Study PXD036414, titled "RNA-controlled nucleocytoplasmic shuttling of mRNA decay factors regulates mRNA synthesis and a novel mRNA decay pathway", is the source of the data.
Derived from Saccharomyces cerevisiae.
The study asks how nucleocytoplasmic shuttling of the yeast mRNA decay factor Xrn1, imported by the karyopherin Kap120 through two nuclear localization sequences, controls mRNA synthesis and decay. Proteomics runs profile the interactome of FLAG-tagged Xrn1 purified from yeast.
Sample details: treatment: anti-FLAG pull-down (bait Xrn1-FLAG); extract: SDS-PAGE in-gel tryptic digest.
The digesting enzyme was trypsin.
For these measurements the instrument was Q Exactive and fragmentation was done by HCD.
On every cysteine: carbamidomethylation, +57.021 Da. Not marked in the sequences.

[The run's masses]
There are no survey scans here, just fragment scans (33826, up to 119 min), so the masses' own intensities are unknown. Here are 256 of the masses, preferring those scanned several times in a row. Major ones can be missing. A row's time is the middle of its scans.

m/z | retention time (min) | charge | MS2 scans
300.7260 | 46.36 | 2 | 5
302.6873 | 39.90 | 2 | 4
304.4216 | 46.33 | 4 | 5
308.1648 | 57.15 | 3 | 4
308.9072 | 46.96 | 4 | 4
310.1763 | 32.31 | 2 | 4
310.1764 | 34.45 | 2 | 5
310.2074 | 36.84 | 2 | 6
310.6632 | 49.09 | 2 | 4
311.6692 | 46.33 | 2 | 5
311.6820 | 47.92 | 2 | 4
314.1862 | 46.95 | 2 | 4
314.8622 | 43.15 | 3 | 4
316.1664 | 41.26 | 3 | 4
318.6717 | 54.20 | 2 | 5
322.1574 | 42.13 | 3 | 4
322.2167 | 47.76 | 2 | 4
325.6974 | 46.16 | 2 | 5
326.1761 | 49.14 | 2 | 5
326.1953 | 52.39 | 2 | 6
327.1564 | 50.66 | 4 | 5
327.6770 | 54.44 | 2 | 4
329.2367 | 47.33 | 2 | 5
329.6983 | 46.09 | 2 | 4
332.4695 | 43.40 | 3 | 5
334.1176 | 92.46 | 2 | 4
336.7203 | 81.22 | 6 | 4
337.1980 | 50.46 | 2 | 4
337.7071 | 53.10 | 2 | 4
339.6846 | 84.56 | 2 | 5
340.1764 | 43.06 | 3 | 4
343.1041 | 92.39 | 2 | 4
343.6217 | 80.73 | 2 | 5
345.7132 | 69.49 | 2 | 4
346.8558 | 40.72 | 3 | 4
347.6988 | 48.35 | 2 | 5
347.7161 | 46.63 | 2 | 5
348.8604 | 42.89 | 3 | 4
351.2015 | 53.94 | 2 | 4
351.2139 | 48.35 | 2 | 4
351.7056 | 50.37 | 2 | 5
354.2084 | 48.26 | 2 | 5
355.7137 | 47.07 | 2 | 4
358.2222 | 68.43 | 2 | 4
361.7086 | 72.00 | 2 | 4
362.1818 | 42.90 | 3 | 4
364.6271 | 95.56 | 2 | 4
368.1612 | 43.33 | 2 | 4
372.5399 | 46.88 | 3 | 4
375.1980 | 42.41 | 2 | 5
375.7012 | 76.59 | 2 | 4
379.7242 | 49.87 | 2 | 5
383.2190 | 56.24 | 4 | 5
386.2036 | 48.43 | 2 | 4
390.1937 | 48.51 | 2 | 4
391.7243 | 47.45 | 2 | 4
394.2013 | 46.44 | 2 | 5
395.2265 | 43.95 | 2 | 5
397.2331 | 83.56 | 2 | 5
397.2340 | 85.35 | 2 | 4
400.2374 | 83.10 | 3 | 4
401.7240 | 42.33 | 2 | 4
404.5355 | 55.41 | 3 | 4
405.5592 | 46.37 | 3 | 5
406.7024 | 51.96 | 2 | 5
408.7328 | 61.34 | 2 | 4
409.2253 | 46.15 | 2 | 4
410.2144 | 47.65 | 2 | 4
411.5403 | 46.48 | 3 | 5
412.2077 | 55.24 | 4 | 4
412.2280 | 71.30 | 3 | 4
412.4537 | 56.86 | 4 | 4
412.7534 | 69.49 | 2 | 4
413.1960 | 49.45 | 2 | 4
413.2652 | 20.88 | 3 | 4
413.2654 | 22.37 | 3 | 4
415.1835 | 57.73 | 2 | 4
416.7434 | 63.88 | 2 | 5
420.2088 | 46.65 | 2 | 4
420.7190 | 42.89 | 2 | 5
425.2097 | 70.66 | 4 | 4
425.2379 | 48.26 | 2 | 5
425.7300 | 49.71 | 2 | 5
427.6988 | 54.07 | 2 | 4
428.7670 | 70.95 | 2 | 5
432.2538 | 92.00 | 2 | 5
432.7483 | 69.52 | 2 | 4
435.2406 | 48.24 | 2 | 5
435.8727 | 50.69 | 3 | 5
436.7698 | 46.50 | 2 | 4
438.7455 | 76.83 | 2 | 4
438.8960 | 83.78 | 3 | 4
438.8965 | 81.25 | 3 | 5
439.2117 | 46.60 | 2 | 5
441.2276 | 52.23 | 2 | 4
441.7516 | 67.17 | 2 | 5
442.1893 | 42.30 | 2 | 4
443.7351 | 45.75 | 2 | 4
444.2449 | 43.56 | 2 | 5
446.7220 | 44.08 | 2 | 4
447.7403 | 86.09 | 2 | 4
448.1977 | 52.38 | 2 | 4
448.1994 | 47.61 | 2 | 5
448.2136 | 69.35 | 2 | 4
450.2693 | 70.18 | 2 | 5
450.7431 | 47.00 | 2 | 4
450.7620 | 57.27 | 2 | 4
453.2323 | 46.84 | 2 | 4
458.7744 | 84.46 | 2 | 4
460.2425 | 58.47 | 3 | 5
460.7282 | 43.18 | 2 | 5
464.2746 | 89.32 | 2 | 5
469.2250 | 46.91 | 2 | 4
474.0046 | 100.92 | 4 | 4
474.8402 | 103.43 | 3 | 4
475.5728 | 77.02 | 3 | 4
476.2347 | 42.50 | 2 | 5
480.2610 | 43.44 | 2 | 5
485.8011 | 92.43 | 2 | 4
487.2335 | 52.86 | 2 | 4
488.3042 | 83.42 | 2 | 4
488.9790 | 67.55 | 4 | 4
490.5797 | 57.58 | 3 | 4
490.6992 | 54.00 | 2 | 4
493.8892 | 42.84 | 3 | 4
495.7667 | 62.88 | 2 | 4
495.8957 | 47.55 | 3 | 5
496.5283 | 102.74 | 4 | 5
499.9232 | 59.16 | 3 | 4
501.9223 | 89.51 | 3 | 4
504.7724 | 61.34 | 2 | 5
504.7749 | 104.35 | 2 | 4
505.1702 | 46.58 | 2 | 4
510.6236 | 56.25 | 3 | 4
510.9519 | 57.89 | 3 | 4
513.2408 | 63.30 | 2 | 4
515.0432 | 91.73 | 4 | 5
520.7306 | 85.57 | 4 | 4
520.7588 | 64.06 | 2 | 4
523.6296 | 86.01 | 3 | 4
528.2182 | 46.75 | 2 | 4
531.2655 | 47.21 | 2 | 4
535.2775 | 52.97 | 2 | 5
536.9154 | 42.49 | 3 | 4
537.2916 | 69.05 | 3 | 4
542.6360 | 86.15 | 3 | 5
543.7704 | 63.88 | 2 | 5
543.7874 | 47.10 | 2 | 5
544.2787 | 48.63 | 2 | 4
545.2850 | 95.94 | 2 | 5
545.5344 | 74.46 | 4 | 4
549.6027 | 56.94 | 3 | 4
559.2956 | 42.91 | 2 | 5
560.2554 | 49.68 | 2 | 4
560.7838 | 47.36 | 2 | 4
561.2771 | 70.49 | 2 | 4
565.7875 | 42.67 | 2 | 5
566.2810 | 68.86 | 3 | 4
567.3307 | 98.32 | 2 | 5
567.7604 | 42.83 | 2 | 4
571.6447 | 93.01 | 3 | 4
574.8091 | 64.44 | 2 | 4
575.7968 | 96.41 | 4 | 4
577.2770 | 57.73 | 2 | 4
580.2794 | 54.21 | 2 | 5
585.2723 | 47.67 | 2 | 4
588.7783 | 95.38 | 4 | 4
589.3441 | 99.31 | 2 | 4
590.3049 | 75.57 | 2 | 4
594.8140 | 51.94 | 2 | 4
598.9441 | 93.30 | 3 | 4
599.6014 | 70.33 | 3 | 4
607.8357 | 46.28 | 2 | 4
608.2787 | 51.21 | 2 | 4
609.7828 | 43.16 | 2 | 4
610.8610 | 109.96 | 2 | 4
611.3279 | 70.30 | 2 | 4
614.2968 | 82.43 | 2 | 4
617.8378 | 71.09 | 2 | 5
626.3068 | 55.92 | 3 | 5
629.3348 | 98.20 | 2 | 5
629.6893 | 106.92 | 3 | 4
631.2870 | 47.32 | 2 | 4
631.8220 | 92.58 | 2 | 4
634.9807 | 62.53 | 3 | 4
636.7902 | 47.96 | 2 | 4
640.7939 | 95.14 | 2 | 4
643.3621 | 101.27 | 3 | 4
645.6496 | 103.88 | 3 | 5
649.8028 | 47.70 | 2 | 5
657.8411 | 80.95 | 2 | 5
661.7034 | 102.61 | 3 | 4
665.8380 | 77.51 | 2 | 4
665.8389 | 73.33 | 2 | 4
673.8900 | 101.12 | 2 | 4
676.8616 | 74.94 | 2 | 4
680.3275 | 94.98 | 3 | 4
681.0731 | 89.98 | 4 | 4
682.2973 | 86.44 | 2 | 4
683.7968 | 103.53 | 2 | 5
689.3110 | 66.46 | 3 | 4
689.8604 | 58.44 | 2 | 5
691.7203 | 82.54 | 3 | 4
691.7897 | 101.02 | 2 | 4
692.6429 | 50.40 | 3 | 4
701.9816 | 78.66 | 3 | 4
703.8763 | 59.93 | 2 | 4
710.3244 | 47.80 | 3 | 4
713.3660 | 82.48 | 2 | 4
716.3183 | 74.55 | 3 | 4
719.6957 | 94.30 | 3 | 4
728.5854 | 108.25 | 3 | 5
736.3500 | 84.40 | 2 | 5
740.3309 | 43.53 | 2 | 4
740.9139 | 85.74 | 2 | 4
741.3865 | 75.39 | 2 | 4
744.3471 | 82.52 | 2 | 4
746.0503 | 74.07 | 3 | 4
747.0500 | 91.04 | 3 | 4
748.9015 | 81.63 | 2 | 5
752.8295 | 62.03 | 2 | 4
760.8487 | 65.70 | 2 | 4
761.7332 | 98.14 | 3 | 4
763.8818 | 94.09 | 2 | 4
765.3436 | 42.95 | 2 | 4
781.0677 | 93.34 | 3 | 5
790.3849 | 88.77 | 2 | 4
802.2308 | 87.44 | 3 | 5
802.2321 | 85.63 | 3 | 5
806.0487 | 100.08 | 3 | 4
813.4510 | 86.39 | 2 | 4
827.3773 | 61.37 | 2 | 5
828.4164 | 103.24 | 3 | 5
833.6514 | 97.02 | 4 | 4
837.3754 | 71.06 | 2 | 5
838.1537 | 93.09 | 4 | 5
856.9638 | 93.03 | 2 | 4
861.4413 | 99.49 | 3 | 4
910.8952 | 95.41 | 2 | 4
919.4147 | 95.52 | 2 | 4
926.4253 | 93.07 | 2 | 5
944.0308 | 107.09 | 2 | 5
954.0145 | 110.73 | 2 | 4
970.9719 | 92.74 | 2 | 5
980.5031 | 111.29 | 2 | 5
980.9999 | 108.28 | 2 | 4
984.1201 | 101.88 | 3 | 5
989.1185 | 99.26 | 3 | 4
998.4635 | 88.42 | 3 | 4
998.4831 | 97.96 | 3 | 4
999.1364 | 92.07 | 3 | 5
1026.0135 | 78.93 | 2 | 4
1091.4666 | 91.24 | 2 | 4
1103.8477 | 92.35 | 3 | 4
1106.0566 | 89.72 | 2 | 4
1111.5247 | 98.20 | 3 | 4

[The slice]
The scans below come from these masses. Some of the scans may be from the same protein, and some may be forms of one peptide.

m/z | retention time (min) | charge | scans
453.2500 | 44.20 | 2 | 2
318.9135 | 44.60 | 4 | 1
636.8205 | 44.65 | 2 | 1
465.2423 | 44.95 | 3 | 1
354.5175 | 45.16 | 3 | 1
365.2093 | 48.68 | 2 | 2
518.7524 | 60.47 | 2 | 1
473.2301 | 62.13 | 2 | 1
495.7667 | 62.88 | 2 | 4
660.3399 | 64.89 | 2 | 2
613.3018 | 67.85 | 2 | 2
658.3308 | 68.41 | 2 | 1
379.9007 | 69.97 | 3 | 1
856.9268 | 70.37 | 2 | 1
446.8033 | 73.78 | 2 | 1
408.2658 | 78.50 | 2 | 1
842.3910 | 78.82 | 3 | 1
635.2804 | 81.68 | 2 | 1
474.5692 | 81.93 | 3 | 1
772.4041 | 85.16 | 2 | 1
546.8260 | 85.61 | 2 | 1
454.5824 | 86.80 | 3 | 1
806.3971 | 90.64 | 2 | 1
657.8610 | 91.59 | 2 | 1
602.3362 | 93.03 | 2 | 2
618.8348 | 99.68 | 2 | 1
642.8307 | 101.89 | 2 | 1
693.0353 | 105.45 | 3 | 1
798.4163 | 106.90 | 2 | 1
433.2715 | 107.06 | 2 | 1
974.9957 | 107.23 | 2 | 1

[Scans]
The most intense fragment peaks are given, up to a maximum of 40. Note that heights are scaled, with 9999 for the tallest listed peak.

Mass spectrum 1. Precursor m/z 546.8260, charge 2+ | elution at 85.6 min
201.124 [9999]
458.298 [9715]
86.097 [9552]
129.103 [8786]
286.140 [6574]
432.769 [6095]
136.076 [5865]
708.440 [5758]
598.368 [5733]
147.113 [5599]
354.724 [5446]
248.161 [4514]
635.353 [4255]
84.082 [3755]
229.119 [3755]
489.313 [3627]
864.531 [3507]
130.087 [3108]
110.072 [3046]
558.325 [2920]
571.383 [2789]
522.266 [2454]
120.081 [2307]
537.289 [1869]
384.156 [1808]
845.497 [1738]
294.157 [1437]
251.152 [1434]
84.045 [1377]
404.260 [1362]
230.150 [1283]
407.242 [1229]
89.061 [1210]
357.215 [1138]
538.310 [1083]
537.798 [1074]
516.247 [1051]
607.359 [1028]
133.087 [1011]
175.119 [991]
Call: DLGVHLPLTK (prob. 99%)
From: Superkiller protein 3 (SKI3, P17883)
Annotation: 201.124: a2 | 458.298: y4 | 86.097: immonium L/I | 129.103: y1-H2O | 286.140: b3 | 432.769: y8²⁺ | 708.440: y6 | 147.113: y1 | 354.724: y6²⁺ | 248.161: y2 | 635.353: b6 | 84.082: immonium K-NH3 | 229.119: b2 | 489.313: y9²⁺ | 864.531: y8 | 130.087: y1-NH3 | 110.072: immonium H | 571.383: y5 | 522.266: b5 | 845.497: b8 | 294.157: internal-GVH | 251.152: internal-HL | 404.260: y7²⁺ | 230.150: y2-H2O | 407.242: internal-LGVH | 538.310: precursor-NH3²⁺ | 607.359: a6

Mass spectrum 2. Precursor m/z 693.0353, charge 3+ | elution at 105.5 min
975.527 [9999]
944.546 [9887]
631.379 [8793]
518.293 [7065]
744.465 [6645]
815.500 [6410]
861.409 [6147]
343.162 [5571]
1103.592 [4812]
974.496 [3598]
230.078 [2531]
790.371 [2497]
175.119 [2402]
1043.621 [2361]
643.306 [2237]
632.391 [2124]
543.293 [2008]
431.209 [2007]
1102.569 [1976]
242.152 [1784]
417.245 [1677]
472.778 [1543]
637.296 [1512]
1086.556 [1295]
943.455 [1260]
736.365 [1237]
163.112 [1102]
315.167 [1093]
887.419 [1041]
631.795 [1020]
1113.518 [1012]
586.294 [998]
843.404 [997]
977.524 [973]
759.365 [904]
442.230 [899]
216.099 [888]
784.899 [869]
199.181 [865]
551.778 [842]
Call: KSPDSQFALQCALLTLER (prob. 90%)
From: Superkiller protein 3 (SKI3, P17883)
Annotation: 975.527: y8 | 631.379: y5 | 518.293: y4 | 744.465: y6 | 815.500: y7 | 861.409: b8 | 1103.592: y9 | 974.496: b9 | 790.371: b7 | 175.119: y1 | 643.306: b6 | 543.293: y9-H2O²⁺ | 431.209: b8²⁺ | 242.152: internal-LQ | 417.245: y3 | 1086.556: y9-NH3 | 631.795: b11²⁺ | 843.404: b8-H2O | 216.099: internal-SQ | 551.778: b10²⁺

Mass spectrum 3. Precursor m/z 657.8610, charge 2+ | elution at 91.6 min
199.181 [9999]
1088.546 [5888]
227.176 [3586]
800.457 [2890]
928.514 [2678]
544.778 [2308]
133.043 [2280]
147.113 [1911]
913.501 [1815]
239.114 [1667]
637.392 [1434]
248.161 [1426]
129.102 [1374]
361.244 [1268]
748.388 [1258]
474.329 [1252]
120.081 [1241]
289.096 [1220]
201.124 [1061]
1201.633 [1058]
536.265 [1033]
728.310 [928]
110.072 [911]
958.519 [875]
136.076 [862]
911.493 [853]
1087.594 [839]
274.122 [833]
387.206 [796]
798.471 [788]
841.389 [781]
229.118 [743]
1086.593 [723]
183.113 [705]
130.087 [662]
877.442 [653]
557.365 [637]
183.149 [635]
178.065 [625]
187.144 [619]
Call: ILCQYYLLTK (prob. 99%)
From: Superkiller protein 3 (SKI3, P17883)
Annotation: 199.181: a2 | 1088.546: y8 | 227.176: b2 | 800.457: y6 | 928.514: y7 | 544.778: y8²⁺ | 133.043: immonium C(cam) | 147.113: y1 | 637.392: y5 | 248.161: y2 | 129.102: y1-H2O | 361.244: y3 | 474.329: y4 | 289.096: internal-CQ | 1201.633: y9 | 536.265: y8-NH3²⁺ | 136.076: immonium Y | 911.493: y7-NH3 | 274.122: internal-LC | 387.206: b3 | 841.389: b6 | 130.087: y1-NH3

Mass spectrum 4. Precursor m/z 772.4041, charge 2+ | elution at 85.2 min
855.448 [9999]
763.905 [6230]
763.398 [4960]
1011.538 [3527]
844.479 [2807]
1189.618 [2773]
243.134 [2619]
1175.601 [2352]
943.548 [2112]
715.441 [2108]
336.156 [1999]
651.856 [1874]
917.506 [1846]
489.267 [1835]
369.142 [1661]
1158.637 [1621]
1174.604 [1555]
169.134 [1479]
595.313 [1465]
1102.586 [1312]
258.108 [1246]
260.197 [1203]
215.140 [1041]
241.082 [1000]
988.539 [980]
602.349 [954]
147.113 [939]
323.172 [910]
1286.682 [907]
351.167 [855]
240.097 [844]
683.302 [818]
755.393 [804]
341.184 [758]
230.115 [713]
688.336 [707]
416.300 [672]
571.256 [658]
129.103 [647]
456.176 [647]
Call: QEQSQVELINDIK (prob. 99%)
From: Superkiller protein 3 (SKI3, P17883)
Annotation: 763.905: precursor-H2O²⁺ M+1 | 763.398: precursor-H2O²⁺ | 844.479: y7 | 943.548: y8 | 715.441: y6 | 489.267: y4 | 369.142: b3-NH3 | 1158.637: y10 | 258.108: b2 | 260.197: y2 | 241.082: b2-NH3 | 602.349: y5 | 147.113: y1 | 240.097: b2-H2O | 683.302: b6-NH3 | 230.115: a2 | 129.103: y1-H2O | 456.176: b4-NH3

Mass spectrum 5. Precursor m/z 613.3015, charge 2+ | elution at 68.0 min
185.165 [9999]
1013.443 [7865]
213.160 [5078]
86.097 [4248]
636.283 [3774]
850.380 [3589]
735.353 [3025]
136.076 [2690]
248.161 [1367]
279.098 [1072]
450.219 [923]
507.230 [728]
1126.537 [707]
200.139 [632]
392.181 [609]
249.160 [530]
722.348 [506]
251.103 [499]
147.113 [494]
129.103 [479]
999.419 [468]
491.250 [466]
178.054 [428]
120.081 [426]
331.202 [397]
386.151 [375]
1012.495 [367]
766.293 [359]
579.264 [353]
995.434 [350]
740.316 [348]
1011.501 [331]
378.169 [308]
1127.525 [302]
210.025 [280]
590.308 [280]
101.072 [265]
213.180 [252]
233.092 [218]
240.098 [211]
Call: VLYDVGESDTK (prob. 99%)
From: Superkiller protein 3 (SKI3, P17883)
Annotation: 185.165: a2 | 1013.443: y9 | 213.160: b2 | 86.097: immonium L/I | 636.283: y6 | 850.380: y8 | 735.353: y7 | 136.076: immonium Y | 248.161: y2 | 279.098: internal-YD | 450.219: y4 | 507.230: y9²⁺ | 1126.537: y10 | 392.181: internal-LYD | 251.103: internal-YD-CO | 147.113: y1 | 129.103: y1-H2O | 491.250: b4 | 579.264: y5 | 995.434: y9-H2O | 378.169: internal-YDV

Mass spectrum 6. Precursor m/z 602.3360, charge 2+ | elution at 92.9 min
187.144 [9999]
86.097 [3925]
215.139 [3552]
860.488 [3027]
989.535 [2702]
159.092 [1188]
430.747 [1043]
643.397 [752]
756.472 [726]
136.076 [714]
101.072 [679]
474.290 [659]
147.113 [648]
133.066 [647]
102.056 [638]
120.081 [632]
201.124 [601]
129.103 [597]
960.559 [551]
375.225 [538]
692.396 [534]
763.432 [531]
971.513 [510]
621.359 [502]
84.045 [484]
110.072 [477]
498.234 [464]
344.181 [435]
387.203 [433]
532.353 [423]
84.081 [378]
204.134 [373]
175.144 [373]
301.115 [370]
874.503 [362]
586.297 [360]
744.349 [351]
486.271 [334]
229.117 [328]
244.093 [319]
Call: TIEPAAFVLDK (prob. 99%)
From: Translation initiation factor eIF2B subunit epsilon (GCD6, P32501)
Annotation: 187.144: a2 | 86.097: immonium L/I | 215.139: b2 | 860.488: y8 | 989.535: y9 | 430.747: y8²⁺ | 474.290: y4 | 147.113: y1 | 102.056: immonium E | 120.081: immonium F | 201.124: internal-LD-CO | 129.103: y1-H2O | 375.225: y3 | 692.396: y6 | 763.432: y7 | 971.513: y9-H2O | 621.359: y5 | 84.045: immonium E-H2O | 344.181: b3 | 387.203: internal-PAAF | 84.081: immonium K-NH3 | 486.271: y9-H2O²⁺ | 229.117: internal-LD

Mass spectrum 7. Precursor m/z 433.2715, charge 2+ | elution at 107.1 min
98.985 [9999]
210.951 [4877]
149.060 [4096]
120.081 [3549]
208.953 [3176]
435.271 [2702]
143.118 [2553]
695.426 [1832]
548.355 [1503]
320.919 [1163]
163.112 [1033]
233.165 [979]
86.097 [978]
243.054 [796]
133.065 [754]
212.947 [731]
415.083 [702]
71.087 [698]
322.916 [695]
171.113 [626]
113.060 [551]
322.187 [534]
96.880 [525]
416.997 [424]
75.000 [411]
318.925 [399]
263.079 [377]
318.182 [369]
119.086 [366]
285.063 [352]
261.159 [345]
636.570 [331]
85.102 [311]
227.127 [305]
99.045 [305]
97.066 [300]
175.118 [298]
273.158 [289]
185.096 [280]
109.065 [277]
Call: GLFLLFR (prob. 90%)
From: Superkiller protein 3 (SKI3, P17883)
Annotation: 120.081: immonium F | 435.271: y3 | 143.118: a2 | 695.426: y5 | 548.355: y4 | 86.097: immonium L/I | 171.113: b2 | 322.187: y2 | 318.182: b3 | 175.118: y1

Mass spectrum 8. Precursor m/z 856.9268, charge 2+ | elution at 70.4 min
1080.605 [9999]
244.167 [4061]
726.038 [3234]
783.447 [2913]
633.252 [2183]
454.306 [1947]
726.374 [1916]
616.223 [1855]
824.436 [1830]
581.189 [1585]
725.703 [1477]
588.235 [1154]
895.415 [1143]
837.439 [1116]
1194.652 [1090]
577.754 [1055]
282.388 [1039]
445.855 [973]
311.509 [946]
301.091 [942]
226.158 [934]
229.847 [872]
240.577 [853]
Call: STTDNNPSINTNPLPK (prob. 90%)
From: ISWI one complex protein 3 (IOC3, P43596)
Annotation: 1080.605: y10 | 244.167: y2 | 783.447: y7 | 633.252: b6 | 454.306: y4 | 616.223: b6-NH3 | 1194.652: y11 | 226.158: y2-H2O

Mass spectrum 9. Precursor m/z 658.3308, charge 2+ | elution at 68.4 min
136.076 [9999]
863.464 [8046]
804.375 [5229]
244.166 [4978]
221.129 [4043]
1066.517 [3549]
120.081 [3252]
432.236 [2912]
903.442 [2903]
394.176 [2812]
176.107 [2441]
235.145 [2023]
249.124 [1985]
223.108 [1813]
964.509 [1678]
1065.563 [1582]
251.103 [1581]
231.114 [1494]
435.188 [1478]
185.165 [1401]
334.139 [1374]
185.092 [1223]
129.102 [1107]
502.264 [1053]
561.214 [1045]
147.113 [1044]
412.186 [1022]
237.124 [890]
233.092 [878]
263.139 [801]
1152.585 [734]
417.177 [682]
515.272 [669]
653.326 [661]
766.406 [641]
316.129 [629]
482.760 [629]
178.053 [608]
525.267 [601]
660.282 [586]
Call: YSTTPLQNTYK (prob. 99%)
From: RNA-binding protein RMD9, mitochondrial (RMD9, P53140)
Annotation: 136.076: immonium Y | 863.464: y7 | 432.236: y7²⁺ | 223.108: a2 | 964.509: y8 | 1065.563: y9 | 251.103: b2 | 435.188: b4-H2O | 334.139: b3-H2O | 129.102: y1-H2O | 147.113: y1 | 233.092: b2-H2O | 1152.585: y10 | 653.326: y5 | 766.406: y6 | 482.760: y8²⁺ | 525.267: y4

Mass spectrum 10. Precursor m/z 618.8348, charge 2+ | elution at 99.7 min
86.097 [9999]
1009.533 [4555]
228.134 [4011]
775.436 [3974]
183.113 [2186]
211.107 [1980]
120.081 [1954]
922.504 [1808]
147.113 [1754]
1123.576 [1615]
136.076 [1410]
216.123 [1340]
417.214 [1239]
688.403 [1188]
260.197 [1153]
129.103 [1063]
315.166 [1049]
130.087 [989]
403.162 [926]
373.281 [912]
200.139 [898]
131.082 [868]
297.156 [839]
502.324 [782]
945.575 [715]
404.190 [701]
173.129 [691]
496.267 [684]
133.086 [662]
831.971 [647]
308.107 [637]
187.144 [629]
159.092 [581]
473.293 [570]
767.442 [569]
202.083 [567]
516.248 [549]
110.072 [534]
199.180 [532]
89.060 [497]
Call: LNSFSWEIIK (prob. 99%)
From: Superkiller protein 3 (SKI3, P17883)
Annotation: 86.097: immonium L/I | 1009.533: y8 | 228.134: b2 | 775.436: y6 | 211.107: b2-NH3 | 120.081: immonium F | 922.504: y7 | 147.113: y1 | 1123.576: y9 | 688.403: y5 | 260.197: y2 | 129.103: y1-H2O | 315.166: b3 | 130.087: y1-NH3 | 403.162: internal-SWE | 373.281: y3 | 200.139: a2 | 297.156: b3-H2O | 502.324: y4 | 496.267: y8-H2O²⁺ | 159.092: immonium W | 202.083: internal-NS | 516.248: internal-SWEI

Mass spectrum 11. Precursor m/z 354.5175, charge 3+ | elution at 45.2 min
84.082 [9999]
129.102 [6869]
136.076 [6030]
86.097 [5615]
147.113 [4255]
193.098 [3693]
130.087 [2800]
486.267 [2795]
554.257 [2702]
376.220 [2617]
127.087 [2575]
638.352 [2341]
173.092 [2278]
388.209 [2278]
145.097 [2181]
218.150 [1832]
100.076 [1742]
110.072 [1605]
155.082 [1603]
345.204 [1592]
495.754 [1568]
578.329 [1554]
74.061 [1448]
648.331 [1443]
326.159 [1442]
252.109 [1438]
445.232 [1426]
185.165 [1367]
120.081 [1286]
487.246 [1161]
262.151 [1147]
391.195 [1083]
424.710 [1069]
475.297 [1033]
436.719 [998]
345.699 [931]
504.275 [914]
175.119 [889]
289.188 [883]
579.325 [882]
Call: ATNHYVSAAK (prob. 99%)
From: Superkiller protein 3 (SKI3, P17883)
Annotation: 84.082: immonium K-NH3 | 129.102: y1-H2O | 136.076: immonium Y | 147.113: y1 | 130.087: y1-NH3 | 376.220: y4 | 638.352: y6 | 173.092: b2 | 388.209: y7²⁺ | 145.097: y3²⁺ | 218.150: y2 | 110.072: immonium H | 155.082: b2-H2O | 495.754: y9²⁺ | 74.061: y1²⁺ | 252.109: internal-NH | 445.232: y8²⁺ | 487.246: y9-NH3²⁺ | 436.719: y8-NH3²⁺ | 289.188: y3

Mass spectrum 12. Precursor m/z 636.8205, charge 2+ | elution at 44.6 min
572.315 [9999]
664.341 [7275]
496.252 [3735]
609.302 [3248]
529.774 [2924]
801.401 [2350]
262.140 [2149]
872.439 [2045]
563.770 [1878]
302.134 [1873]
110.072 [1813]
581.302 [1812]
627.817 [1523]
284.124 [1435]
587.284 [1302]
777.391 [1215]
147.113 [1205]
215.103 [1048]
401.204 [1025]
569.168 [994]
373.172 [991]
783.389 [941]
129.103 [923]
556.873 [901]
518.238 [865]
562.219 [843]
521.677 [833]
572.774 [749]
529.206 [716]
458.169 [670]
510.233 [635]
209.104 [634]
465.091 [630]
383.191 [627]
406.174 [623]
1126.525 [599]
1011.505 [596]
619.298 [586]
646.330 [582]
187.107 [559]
Call: VDSVAHPAPHDK (prob. 99%)
From: Nucleolar protein 12 (NOP12, Q08208)
Annotation: 664.341: y6 | 496.252: y4 | 609.302: b6 | 529.774: y10²⁺ | 801.401: y7 | 262.140: y2 | 872.439: y8 | 563.770: b11²⁺ | 302.134: b3 | 110.072: immonium H | 581.302: a6 | 627.817: precursor-H2O²⁺ | 284.124: b3-H2O | 587.284: y11²⁺ | 777.391: b8 | 147.113: y1 | 215.103: b2 | 401.204: b4 | 373.172: internal-DSVA | 783.389: y7-H2O | 129.103: y1-H2O | 518.238: internal-PAPHD | 209.104: internal-AH | 383.191: b4-H2O | 1126.525: b11 | 1011.505: b10 | 646.330: y6-H2O | 187.107: a2

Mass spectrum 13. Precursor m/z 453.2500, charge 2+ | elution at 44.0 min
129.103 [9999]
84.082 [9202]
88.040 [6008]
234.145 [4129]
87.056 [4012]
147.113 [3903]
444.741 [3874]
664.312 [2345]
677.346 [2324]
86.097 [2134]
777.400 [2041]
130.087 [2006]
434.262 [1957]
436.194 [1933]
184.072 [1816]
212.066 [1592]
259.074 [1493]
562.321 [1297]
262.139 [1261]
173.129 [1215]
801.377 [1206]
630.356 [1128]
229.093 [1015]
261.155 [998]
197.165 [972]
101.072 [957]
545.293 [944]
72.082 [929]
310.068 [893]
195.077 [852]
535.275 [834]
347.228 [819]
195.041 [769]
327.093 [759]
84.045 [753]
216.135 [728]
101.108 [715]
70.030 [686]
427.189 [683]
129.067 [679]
Call: KIESSVDK (prob. 99%)
From: Nucleolar protein 12 (NOP12, Q08208)
Annotation: 129.103: y1-H2O | 84.082: immonium K-NH3 | 88.040: immonium D | 147.113: y1 | 444.741: precursor-NH3²⁺ | 664.312: y6 | 86.097: immonium L/I | 777.400: y7 | 130.087: y1-NH3 | 262.139: y2 | 545.293: b5 | 72.082: immonium V | 535.275: y5 | 84.045: immonium E-H2O | 101.108: a1
Apparently also in the isolation window: NNDQSLSK/2 at m/z 453.22, with 229.093: b2 | 234.145: y2 | 347.228: y3 | 434.262: y4 | 562.321: y5 | 677.346: y6

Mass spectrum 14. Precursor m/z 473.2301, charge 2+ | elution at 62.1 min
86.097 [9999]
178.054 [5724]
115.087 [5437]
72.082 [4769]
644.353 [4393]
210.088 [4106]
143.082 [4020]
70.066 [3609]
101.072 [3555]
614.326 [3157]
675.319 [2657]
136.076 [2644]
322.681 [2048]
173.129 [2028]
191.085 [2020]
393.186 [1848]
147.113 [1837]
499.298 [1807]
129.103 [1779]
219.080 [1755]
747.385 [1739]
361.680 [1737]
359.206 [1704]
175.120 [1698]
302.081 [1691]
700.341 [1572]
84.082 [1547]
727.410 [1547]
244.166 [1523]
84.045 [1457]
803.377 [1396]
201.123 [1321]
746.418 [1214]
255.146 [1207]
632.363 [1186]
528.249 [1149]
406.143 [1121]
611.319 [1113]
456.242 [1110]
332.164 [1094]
Call: AAQFM[Oxidation]YAK (prob. 99%)
From: Superkiller protein 3 (SKI3, P17883)
Annotation: 115.087: a2 | 143.082: b2 | 101.072: immonium Q | 675.319: y5 | 136.076: immonium Y | 147.113: y1 | 129.103: y1-H2O | 84.082: immonium K-NH3 | 84.045: immonium Q-NH3 | 803.377: y6 | 201.123: y2-NH3 | 528.249: y4 | 611.319: y5-CH4SO

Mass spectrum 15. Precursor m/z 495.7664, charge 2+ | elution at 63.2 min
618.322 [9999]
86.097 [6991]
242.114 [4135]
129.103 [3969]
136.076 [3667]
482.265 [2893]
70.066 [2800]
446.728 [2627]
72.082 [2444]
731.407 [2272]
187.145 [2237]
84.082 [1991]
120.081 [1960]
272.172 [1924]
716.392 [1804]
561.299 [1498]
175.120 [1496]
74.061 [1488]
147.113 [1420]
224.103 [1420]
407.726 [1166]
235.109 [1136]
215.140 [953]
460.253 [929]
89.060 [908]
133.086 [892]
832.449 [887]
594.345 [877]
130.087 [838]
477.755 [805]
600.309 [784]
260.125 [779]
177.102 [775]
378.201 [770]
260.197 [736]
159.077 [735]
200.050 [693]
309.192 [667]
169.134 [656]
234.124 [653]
Call: GTTIGTGLDR (prob. 99%)
From: Nucleolar protein 12 (NOP12, Q08208)
Annotation: 618.322: y6 | 86.097: immonium L/I | 242.114: b3-H2O | 731.407: y7 | 187.145: internal-TI-CO | 561.299: y5 | 175.120: y1 | 74.061: immonium T | 407.726: y8-H2O²⁺ | 215.140: internal-TI | 460.253: y4 | 832.449: y8 | 600.309: y6-H2O | 260.125: b3 | 159.077: b2

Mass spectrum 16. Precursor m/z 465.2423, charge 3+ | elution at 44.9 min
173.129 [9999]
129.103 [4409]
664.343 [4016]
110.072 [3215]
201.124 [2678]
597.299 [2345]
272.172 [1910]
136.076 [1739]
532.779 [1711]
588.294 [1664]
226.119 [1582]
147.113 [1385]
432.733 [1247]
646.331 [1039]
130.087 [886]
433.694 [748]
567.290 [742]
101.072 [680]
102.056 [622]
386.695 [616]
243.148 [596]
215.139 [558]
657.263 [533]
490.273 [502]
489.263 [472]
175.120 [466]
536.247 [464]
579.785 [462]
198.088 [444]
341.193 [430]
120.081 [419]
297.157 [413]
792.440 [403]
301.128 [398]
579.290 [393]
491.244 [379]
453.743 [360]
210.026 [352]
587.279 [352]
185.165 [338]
Call: SLESANKPPEGHK (prob. 99%)
From: Superkiller protein 3 (SKI3, P17883)
Annotation: 173.129: a2 | 129.103: y1-H2O | 664.343: y6 | 110.072: immonium H | 201.124: b2 | 597.299: y11²⁺ | 532.779: y10²⁺ | 588.294: y11-H2O²⁺ | 147.113: y1 | 646.331: y6-H2O | 130.087: y1-NH3 | 567.290: y5 | 102.056: immonium E | 243.148: internal-NK | 489.263: y9²⁺ | 341.193: y3 | 792.440: y7 | 453.743: y8²⁺

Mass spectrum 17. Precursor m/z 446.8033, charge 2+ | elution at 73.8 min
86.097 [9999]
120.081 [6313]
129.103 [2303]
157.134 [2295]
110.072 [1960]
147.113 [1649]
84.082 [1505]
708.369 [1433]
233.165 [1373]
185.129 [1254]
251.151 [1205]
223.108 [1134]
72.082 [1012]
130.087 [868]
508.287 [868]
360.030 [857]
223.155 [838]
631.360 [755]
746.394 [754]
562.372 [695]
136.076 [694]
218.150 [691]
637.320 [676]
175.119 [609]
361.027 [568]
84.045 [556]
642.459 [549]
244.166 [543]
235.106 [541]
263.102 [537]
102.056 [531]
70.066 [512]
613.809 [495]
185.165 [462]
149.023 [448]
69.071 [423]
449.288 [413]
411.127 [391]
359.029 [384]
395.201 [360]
Call: HLVVLIAK (prob. 99%)
From: Superkiller protein 3 (SKI3, P17883)
Annotation: 86.097: immonium L/I | 129.103: y1-H2O | 157.134: internal-IA-CO | 110.072: immonium H | 147.113: y1 | 84.082: immonium K-NH3 | 185.129: internal-IA | 251.151: b2 | 72.082: immonium V | 130.087: y1-NH3 | 223.155: a2 | 562.372: b5 | 218.150: y2 | 642.459: y6 | 449.288: b4

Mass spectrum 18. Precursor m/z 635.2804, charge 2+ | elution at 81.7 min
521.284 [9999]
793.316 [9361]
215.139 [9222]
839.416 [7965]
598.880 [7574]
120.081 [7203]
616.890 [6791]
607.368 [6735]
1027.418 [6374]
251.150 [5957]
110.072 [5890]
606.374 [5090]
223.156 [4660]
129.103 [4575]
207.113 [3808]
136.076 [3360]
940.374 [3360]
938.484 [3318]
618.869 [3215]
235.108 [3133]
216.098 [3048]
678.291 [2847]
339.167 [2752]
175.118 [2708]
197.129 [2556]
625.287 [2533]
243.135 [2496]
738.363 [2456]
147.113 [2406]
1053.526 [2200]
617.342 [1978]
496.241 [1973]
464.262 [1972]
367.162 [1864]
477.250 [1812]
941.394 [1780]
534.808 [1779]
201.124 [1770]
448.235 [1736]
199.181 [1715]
Call: ELSFDDDCIR (prob. 90%)
From: RNA-binding protein RMD9, mitochondrial (RMD9, P53140)
Annotation: 793.316: y6 | 215.139: a2 | 120.081: immonium F | 1027.418: y8 | 940.374: y7 | 678.291: y5 | 175.118: y1 | 243.135: b2 | 448.235: y3
Apparently also in the isolation window: TNNVTLEDFSK/2 at m/z 634.31, with 147.113: y1 | 216.098: b2 | 496.241: y4 | 625.287: y5 | 839.416: y7 | 938.484: y8

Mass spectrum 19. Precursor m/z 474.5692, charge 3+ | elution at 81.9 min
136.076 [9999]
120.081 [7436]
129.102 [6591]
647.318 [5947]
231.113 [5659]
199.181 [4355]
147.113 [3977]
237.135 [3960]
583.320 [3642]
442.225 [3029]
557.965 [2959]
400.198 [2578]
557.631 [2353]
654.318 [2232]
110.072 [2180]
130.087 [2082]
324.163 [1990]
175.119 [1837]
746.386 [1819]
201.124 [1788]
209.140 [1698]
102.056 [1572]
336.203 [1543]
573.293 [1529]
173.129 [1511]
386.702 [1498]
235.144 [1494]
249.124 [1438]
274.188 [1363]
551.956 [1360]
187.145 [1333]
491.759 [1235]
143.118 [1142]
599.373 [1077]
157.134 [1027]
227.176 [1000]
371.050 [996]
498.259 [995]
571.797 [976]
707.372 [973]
Call: EFYVHVPM[Oxidation]EVR (prob. 99%)
From: D-arabinono-1,4-lactone oxidase (ALO1, P54783)
Annotation: 136.076: immonium Y | 120.081: immonium F | 647.318: y5 | 237.135: internal-VH | 583.320: y5-CH4SO | 442.225: y7²⁺ | 400.198: internal-YVH | 110.072: immonium H | 324.163: y5²⁺ | 175.119: y1 | 746.386: y6 | 209.140: internal-VH-CO | 102.056: a1 | 336.203: internal-VHV | 573.293: y9²⁺ | 249.124: a2 | 274.188: y2 | 491.759: y8²⁺

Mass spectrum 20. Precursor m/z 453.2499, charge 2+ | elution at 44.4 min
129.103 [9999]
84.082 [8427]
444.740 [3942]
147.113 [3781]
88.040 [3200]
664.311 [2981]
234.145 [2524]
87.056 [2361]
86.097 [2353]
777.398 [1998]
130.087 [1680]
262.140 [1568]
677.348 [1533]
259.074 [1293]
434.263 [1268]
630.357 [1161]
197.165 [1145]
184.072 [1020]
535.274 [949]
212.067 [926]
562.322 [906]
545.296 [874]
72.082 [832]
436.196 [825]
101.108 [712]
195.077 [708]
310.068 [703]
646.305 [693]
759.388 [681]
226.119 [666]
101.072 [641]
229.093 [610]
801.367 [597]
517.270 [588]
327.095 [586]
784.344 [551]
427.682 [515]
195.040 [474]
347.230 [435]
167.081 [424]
The same precursor as scan 13 and at about the same time. Shared peaks include that scan's b5, y1, y2, y5, y6 and y7.
Call: KIESSVDK (prob. 99%)
From: Nucleolar protein 12 (NOP12, Q08208)
Annotation: 129.103: y1-H2O | 84.082: immonium K-NH3 | 444.740: precursor-NH3²⁺ | 147.113: y1 | 88.040: immonium D | 664.311: y6 | 86.097: immonium L/I | 777.398: y7 | 130.087: y1-NH3 | 262.140: y2 | 535.274: y5 | 545.296: b5 | 72.082: immonium V | 101.108: a1 | 646.305: y6-H2O | 759.388: b7
Apparently also in the isolation window: NNDQSLSK/2 at m/z 453.22, with 229.093: b2 | 234.145: y2 | 347.230: y3 | 434.263: y4 | 562.322: y5 | 677.348: y6

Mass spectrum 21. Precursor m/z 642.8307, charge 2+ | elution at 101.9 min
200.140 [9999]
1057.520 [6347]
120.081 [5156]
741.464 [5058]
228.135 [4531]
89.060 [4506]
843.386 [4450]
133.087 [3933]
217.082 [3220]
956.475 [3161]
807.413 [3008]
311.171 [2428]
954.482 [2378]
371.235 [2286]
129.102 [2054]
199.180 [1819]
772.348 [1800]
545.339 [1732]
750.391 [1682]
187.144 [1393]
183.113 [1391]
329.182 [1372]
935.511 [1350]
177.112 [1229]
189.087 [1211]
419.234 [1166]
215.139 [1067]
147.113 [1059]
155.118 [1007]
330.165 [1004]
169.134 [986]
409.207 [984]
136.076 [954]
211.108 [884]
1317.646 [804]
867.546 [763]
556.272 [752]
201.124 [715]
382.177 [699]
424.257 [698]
Call: NLTLAESFFDK (prob. 99%)
From: RNA-binding protein RMD9, mitochondrial (RMD9, P53140)
Annotation: 200.140: a2 | 1057.520: y9 | 120.081: immonium F | 228.135: b2 | 843.386: y7 | 217.082: internal-ES | 956.475: y8 | 311.171: b3-H2O | 129.102: y1-H2O | 772.348: y6 | 187.144: internal-LT-CO | 329.182: b3 | 189.087: internal-ES-CO | 215.139: internal-LT | 147.113: y1 | 409.207: y3 | 211.108: b2-NH3 | 556.272: y4 | 382.177: internal-SFF | 424.257: b4-H2O

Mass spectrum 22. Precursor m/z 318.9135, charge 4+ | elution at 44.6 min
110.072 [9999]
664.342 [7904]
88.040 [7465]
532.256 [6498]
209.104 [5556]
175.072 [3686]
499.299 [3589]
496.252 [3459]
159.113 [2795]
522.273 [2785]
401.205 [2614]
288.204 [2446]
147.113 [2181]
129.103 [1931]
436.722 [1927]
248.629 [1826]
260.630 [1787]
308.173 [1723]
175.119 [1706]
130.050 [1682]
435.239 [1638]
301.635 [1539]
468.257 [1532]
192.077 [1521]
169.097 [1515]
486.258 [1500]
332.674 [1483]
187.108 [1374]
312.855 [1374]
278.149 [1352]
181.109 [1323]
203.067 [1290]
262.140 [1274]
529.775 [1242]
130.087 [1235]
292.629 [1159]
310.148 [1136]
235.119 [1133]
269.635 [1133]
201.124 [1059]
Same neutral mass as scan 12, at another charge and at about the same time. Shared peaks include that scan's b4, y1, y2, y4, y6 and y10²⁺.
Call: VDSVAHPAPHDK (prob. 99%)
From: Nucleolar protein 12 (NOP12, Q08208)
Annotation: 110.072: immonium H | 664.342: y6 | 88.040: immonium D | 496.252: y4 | 401.205: b4 | 147.113: y1 | 129.103: y1-H2O | 436.722: y8²⁺ | 248.629: y4²⁺ | 308.173: internal-VAH | 486.258: y9²⁺ | 332.674: y6²⁺ | 187.108: a2 | 262.140: y2 | 529.775: y10²⁺ | 130.087: y1-NH3

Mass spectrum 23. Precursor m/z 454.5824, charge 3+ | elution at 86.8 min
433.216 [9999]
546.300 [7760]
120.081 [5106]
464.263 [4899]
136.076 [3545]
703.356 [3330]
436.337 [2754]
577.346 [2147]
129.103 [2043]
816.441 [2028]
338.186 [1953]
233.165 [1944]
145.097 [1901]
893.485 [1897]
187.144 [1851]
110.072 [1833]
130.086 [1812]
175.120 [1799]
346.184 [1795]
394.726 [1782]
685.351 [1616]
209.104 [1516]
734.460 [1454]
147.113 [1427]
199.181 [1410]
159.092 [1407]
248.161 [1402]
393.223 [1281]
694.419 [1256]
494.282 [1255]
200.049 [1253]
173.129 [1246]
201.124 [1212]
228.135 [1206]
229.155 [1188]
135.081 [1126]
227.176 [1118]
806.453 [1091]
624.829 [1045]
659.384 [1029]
Call: LFAHSFILSNGR (prob. 99%)
From: Superkiller protein 3 (SKI3, P17883)
Annotation: 433.216: y4 | 546.300: y5 | 120.081: immonium F | 703.356: b6 | 816.441: b7 | 233.165: a2 | 893.485: y8 | 110.072: immonium H | 175.120: y1 | 346.184: y3 | 394.726: y7-H2O²⁺ | 685.351: b6-H2O | 209.104: internal-AH | 199.181: internal-IL-CO | 173.129: internal-LS-CO | 201.124: internal-LS | 227.176: internal-IL | 806.453: y7 | 624.829: y11²⁺ | 659.384: y6

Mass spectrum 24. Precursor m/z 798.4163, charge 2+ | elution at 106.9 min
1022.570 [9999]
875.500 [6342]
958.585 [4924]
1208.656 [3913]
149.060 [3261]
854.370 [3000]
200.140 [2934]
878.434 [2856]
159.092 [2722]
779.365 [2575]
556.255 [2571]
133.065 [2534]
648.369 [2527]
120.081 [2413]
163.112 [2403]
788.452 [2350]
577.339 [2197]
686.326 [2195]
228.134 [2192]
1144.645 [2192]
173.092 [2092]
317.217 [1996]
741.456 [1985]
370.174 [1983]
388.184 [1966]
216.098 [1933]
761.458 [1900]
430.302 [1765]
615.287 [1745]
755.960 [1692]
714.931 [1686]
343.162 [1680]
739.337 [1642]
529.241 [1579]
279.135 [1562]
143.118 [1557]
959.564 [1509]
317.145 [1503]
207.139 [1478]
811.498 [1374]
Call: ATNTWFNLAM[Oxidation]LGLK (prob. 99%)
From: Superkiller protein 3 (SKI3, P17883)
Annotation: 1022.570: y9 | 875.500: y8 | 1208.656: y10 | 200.140: internal-NL-CO | 159.092: immonium W | 556.255: b5-H2O | 648.369: y6 | 120.081: immonium F | 577.339: y5 | 228.134: internal-NL | 1144.645: y10-CH4SO | 173.092: b2 | 317.217: y3 | 370.174: b4-H2O | 388.184: b4 | 216.098: internal-TN | 761.458: y7 | 430.302: y4 | 317.145: internal-TNT | 811.498: y8-CH4SO

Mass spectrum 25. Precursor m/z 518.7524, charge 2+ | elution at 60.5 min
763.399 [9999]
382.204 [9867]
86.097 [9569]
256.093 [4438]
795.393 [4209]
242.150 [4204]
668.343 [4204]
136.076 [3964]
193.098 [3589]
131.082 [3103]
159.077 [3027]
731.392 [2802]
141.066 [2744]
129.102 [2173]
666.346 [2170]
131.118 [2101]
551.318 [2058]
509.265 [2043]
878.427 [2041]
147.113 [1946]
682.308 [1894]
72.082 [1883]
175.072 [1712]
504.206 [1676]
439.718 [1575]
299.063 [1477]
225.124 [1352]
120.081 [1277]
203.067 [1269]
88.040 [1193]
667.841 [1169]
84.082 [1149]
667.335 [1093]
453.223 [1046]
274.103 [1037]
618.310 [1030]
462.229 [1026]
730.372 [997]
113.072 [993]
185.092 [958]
Call: ASDPDYQIK (prob. 99%)
From: Superkiller protein 3 (SKI3, P17883)
Annotation: 763.399: y6 | 382.204: y6²⁺ | 86.097: immonium L/I | 256.093: b3-H2O | 242.150: internal-QI | 136.076: immonium Y | 131.082: a2 | 159.077: b2 | 141.066: b2-H2O | 129.102: y1-H2O | 666.346: y5 | 551.318: y4 | 878.427: y7 | 147.113: y1 | 175.072: internal-SD-CO | 504.206: internal-PDYQ | 439.718: y7²⁺ | 203.067: internal-SD | 88.040: immonium D | 84.082: immonium K-NH3 | 274.103: b3

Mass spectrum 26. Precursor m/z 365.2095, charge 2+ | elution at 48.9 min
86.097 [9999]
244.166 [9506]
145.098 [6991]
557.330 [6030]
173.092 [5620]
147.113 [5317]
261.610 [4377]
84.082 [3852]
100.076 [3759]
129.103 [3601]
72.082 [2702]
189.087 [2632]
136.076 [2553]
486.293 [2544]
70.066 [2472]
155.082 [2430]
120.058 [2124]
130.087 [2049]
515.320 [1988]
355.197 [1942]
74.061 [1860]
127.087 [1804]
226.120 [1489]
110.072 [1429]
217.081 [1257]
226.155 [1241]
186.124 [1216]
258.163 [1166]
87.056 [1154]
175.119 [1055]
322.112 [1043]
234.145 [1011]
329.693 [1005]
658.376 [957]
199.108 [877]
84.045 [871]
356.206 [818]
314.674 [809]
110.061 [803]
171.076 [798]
Call: ATALEPK (prob. 99%)
From: Superkiller protein 3 (SKI3, P17883)
Annotation: 86.097: immonium L/I | 244.166: y2 | 145.098: a2 | 557.330: y5 | 173.092: b2 | 147.113: y1 | 84.082: immonium K-NH3 | 129.103: y1-H2O | 486.293: y4 | 70.066: immonium P | 155.082: b2-H2O | 130.087: y1-NH3 | 355.197: y3-H2O | 74.061: immonium T | 226.120: b3-H2O | 226.155: y2-H2O | 329.693: y6²⁺ | 658.376: y6 | 84.045: immonium E-H2O | 356.206: precursor-H2O²⁺

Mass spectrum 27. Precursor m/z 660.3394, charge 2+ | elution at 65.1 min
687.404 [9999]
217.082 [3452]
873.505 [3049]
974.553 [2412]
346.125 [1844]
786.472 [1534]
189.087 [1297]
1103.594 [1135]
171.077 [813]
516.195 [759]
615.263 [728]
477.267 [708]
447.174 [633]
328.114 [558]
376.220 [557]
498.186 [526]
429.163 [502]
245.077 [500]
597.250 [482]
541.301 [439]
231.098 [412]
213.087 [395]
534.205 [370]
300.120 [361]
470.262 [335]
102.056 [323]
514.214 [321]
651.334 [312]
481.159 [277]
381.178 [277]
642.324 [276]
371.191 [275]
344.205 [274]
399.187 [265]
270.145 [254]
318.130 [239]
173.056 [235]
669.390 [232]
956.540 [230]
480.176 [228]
Call: TDETSVPLTSAAK (prob. 99%)
From: Nucleolar protein 12 (NOP12, Q08208)
Annotation: 687.404: y7 | 217.082: b2 | 873.505: y9 | 974.553: y10 | 346.125: b3 | 786.472: y8 | 189.087: a2 | 1103.594: y11 | 516.195: b5-H2O | 615.263: b6-H2O | 477.267: y5 | 447.174: b4 | 328.114: b3-H2O | 376.220: y4 | 429.163: b4-H2O | 245.077: internal-DE | 541.301: internal-PLTSAA | 231.098: internal-ET | 213.087: internal-ET-H2O | 534.205: b5 | 470.262: internal-PLTSA | 102.056: immonium E | 651.334: precursor-H2O²⁺ | 344.205: y7²⁺ | 318.130: a3 | 669.390: y7-H2O | 956.540: y10-H2O

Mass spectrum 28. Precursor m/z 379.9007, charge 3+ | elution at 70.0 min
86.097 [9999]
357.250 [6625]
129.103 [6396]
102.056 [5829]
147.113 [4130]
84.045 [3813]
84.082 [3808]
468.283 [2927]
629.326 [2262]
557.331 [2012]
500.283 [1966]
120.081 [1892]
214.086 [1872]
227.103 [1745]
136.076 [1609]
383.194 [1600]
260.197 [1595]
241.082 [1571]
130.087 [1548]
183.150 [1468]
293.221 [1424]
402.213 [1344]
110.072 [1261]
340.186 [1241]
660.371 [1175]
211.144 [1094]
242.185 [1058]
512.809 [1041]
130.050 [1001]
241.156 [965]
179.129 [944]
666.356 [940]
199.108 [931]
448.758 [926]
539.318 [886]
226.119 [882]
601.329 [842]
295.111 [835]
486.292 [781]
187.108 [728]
Call: LKPELAEPLK (prob. 99%)
From: ATP-dependent RNA helicase DOB1 (MTR4, P47047)
Annotation: 86.097: immonium L/I | 357.250: y3 | 129.103: y1-H2O | 102.056: immonium E | 147.113: y1 | 84.045: immonium E-H2O | 84.082: immonium K-NH3 | 468.283: b4 | 557.331: y5 | 227.103: internal-PE | 260.197: y2 | 130.087: y1-NH3 | 183.150: internal-PL-CO | 340.186: internal-PEL | 211.144: internal-PL | 242.185: b2 | 512.809: y9²⁺ | 179.129: y3²⁺ | 199.108: internal-PE-CO | 448.758: y8²⁺ | 539.318: y5-H2O | 486.292: y4

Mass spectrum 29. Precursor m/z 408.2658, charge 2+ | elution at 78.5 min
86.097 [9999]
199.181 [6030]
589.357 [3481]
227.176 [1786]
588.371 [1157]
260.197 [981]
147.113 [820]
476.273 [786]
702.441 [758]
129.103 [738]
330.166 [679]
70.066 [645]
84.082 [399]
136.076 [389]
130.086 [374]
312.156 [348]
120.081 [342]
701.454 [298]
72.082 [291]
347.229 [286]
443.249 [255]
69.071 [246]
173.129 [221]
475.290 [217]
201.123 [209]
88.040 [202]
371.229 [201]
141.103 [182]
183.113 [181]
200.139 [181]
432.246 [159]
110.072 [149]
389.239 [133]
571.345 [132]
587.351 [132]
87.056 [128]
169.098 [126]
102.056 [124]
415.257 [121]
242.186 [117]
Call: IIISELK (prob. 50%); LLISEIK (prob. 50%)
From: Superkiller protein 3 (SKI3, P17883) (or a close relative)
Annotation (top candidate): 86.097: immonium L/I | 199.181: a2 | 589.357: y5 | 227.176: b2 | 260.197: y2 | 147.113: y1 | 476.273: y4 | 702.441: y6 | 129.103: y1-H2O | 330.166: internal-ISE | 84.082: immonium K-NH3 | 130.086: y1-NH3 | 312.156: internal-ISE-H2O | 443.249: internal-IISE | 173.129: internal-IS-CO | 201.123: internal-IS | 371.229: y3-H2O | 183.113: internal-IS-H2O | 389.239: y3 | 571.345: y5-H2O | 102.056: immonium E | 242.186: y2-H2O

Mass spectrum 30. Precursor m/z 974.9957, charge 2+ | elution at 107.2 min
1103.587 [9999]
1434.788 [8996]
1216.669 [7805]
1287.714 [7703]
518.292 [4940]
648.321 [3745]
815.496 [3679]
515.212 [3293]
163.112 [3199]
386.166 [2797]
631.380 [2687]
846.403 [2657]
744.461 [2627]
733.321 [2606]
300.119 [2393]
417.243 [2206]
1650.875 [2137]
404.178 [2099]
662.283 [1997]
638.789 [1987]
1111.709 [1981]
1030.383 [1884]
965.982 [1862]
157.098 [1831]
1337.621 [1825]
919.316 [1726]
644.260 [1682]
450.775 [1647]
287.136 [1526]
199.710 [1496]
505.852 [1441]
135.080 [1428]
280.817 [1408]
Relative to scan 2, the neutral mass is about 128.11 Da lighter. Shared peaks include scan 2's y3, y4, y5, y6, y7 and y9. Shifted by that mass: that scan's b6 to 515.212 (b5 here), b9 to 846.403 (b8 here).
Call: SPDSQFALQCALLTLER (prob. 99%)
From: Superkiller protein 3 (SKI3, P17883)
Annotation: 1103.587: y9 | 1434.788: y12 | 1216.669: y10 | 1287.714: y11 | 518.292: y4 | 815.496: y7 | 515.212: b5 | 631.380: y5 | 846.403: b8 | 744.461: y6 | 733.321: b7 | 300.119: b3 | 417.243: y3 | 662.283: b6 | 965.982: precursor-H2O²⁺ | 157.098: a2 | 644.260: b6-H2O | 287.136: y2-NH3

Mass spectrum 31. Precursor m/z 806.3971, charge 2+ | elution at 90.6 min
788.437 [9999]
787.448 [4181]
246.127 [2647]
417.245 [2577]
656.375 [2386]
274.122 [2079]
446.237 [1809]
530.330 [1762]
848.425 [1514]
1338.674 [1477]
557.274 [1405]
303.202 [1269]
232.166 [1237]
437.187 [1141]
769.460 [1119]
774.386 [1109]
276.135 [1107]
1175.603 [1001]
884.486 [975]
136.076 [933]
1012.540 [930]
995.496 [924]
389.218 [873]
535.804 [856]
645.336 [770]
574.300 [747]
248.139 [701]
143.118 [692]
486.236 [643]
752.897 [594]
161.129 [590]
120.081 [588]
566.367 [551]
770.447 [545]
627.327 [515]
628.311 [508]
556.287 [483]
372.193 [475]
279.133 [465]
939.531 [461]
Call: CIYYQDLPLPSSR (prob. 99%)
From: Translation initiation factor eIF2B subunit epsilon (GCD6, P32501)
Annotation: 246.127: a2 | 656.375: y6 | 274.122: b2 | 446.237: y4 | 1338.674: y11 | 437.187: b3 | 769.460: y7 | 1175.603: y10 | 884.486: y8 | 136.076: immonium Y | 1012.540: y9

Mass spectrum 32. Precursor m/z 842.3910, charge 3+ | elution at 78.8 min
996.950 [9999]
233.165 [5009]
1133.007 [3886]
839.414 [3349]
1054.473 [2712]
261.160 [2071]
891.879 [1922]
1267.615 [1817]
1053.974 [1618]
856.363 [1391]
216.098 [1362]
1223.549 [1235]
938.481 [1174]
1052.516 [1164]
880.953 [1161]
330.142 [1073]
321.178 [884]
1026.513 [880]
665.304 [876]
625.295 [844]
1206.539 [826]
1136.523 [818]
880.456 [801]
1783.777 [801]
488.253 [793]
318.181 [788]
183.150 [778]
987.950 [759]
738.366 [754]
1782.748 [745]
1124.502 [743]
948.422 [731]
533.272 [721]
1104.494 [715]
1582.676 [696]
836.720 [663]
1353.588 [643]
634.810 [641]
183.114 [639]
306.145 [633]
Call: LFGTNPIAETEESGNEKEEESSK (prob. 99%)
From: Nucleolar protein 12 (NOP12, Q08208)
Annotation: 996.950: y18²⁺ | 233.165: a2 | 1133.007: y21²⁺ | 1054.473: y19²⁺ M+1 | 261.160: b2 | 891.879: y16²⁺ | 1053.974: y19²⁺ | 856.363: y15²⁺ | 216.098: internal-TN | 1223.549: y11 | 321.178: y3 | 1206.539: y22²⁺ | 318.181: b3 | 987.950: y18-H2O²⁺ | 1782.748: y16 | 1124.502: y21-NH3²⁺ | 948.422: y17²⁺ | 533.272: b5 | 1104.494: y20²⁺ | 1582.676: y14 | 836.720: precursor-NH3³⁺ | 306.145: internal-FGT

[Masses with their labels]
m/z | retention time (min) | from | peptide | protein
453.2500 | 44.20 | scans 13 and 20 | KIESSVDK | NOP12
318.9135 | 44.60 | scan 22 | VDSVAHPAPHDK | NOP12
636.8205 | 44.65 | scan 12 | VDSVAHPAPHDK | NOP12
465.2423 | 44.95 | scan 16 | SLESANKPPEGHK | SKI3
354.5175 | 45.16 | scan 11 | ATNHYVSAAK | SKI3
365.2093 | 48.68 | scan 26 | ATALEPK | SKI3
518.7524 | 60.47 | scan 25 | ASDPDYQIK | SKI3
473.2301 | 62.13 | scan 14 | AAQFM[Oxidation]YAK | SKI3
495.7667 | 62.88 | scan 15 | GTTIGTGLDR | NOP12
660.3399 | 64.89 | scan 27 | TDETSVPLTSAAK | NOP12
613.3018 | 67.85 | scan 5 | VLYDVGESDTK | SKI3
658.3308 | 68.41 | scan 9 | YSTTPLQNTYK | RMD9
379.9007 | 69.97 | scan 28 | LKPELAEPLK | MTR4
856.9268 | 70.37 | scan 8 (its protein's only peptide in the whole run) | STTDNNPSINTNPLPK | IOC3 (rests on one peptide)
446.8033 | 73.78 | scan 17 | HLVVLIAK | SKI3
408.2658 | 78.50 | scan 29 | IIISELK (I or L uncertain) | SKI3 (or a close relative)
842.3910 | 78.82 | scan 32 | LFGTNPIAETEESGNEKEEESSK | NOP12
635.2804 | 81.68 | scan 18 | ELSFDDDCIR | RMD9
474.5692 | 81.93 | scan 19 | EFYVHVPM[Oxidation]EVR | ALO1
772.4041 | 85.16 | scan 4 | QEQSQVELINDIK | SKI3
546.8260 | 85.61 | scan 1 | DLGVHLPLTK | SKI3
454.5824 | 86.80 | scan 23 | LFAHSFILSNGR | SKI3
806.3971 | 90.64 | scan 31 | CIYYQDLPLPSSR | GCD6
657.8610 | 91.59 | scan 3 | ILCQYYLLTK | SKI3
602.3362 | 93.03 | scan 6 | TIEPAAFVLDK | GCD6
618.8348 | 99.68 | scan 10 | LNSFSWEIIK | SKI3
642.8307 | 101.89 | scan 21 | NLTLAESFFDK | RMD9
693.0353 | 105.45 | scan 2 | KSPDSQFALQCALLTLER | SKI3
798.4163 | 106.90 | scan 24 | ATNTWFNLAM[Oxidation]LGLK | SKI3
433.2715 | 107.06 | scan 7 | GLFLLFR | SKI3
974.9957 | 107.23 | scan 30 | SPDSQFALQCALLTLER | SKI3

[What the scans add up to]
- Scans 1, 2, 3, 4, 5, 7, 10, 11, 14, 16, 17, 23, 24, 25, 26, 29 and 30: 17 peptides of Superkiller protein 3 (SKI3, P17883). These scans cover residues 66-75, 86-92, 120-132, 198-216, 336-348, 430-439, 461-470, 843-849, 1011-1031, 1075-1086, 1089-1096, 1131-1148 and 1261-1279 of its 1432 residues. 1 of the peptides could also come from a close relative.
- Scans 6 and 31: 2 peptides of Translation initiation factor eIF2B subunit epsilon (GCD6, P32501). These scans cover residues 179-189 and 194-206 of its 712 residues.
- Scans 9, 18 and 21: 3 peptides of RNA-binding protein RMD9, mitochondrial (RMD9, P53140). These scans cover residues 100-110, 223-232 and 339-349 of its 646 residues.
- Scans 12, 13, 15, 20, 22, 27 and 32: 5 peptides of Nucleolar protein 12 (NOP12, Q08208). These scans cover residues 16-23, 122-134, 172-194, 266-277 and 375-384 of its 459 residues.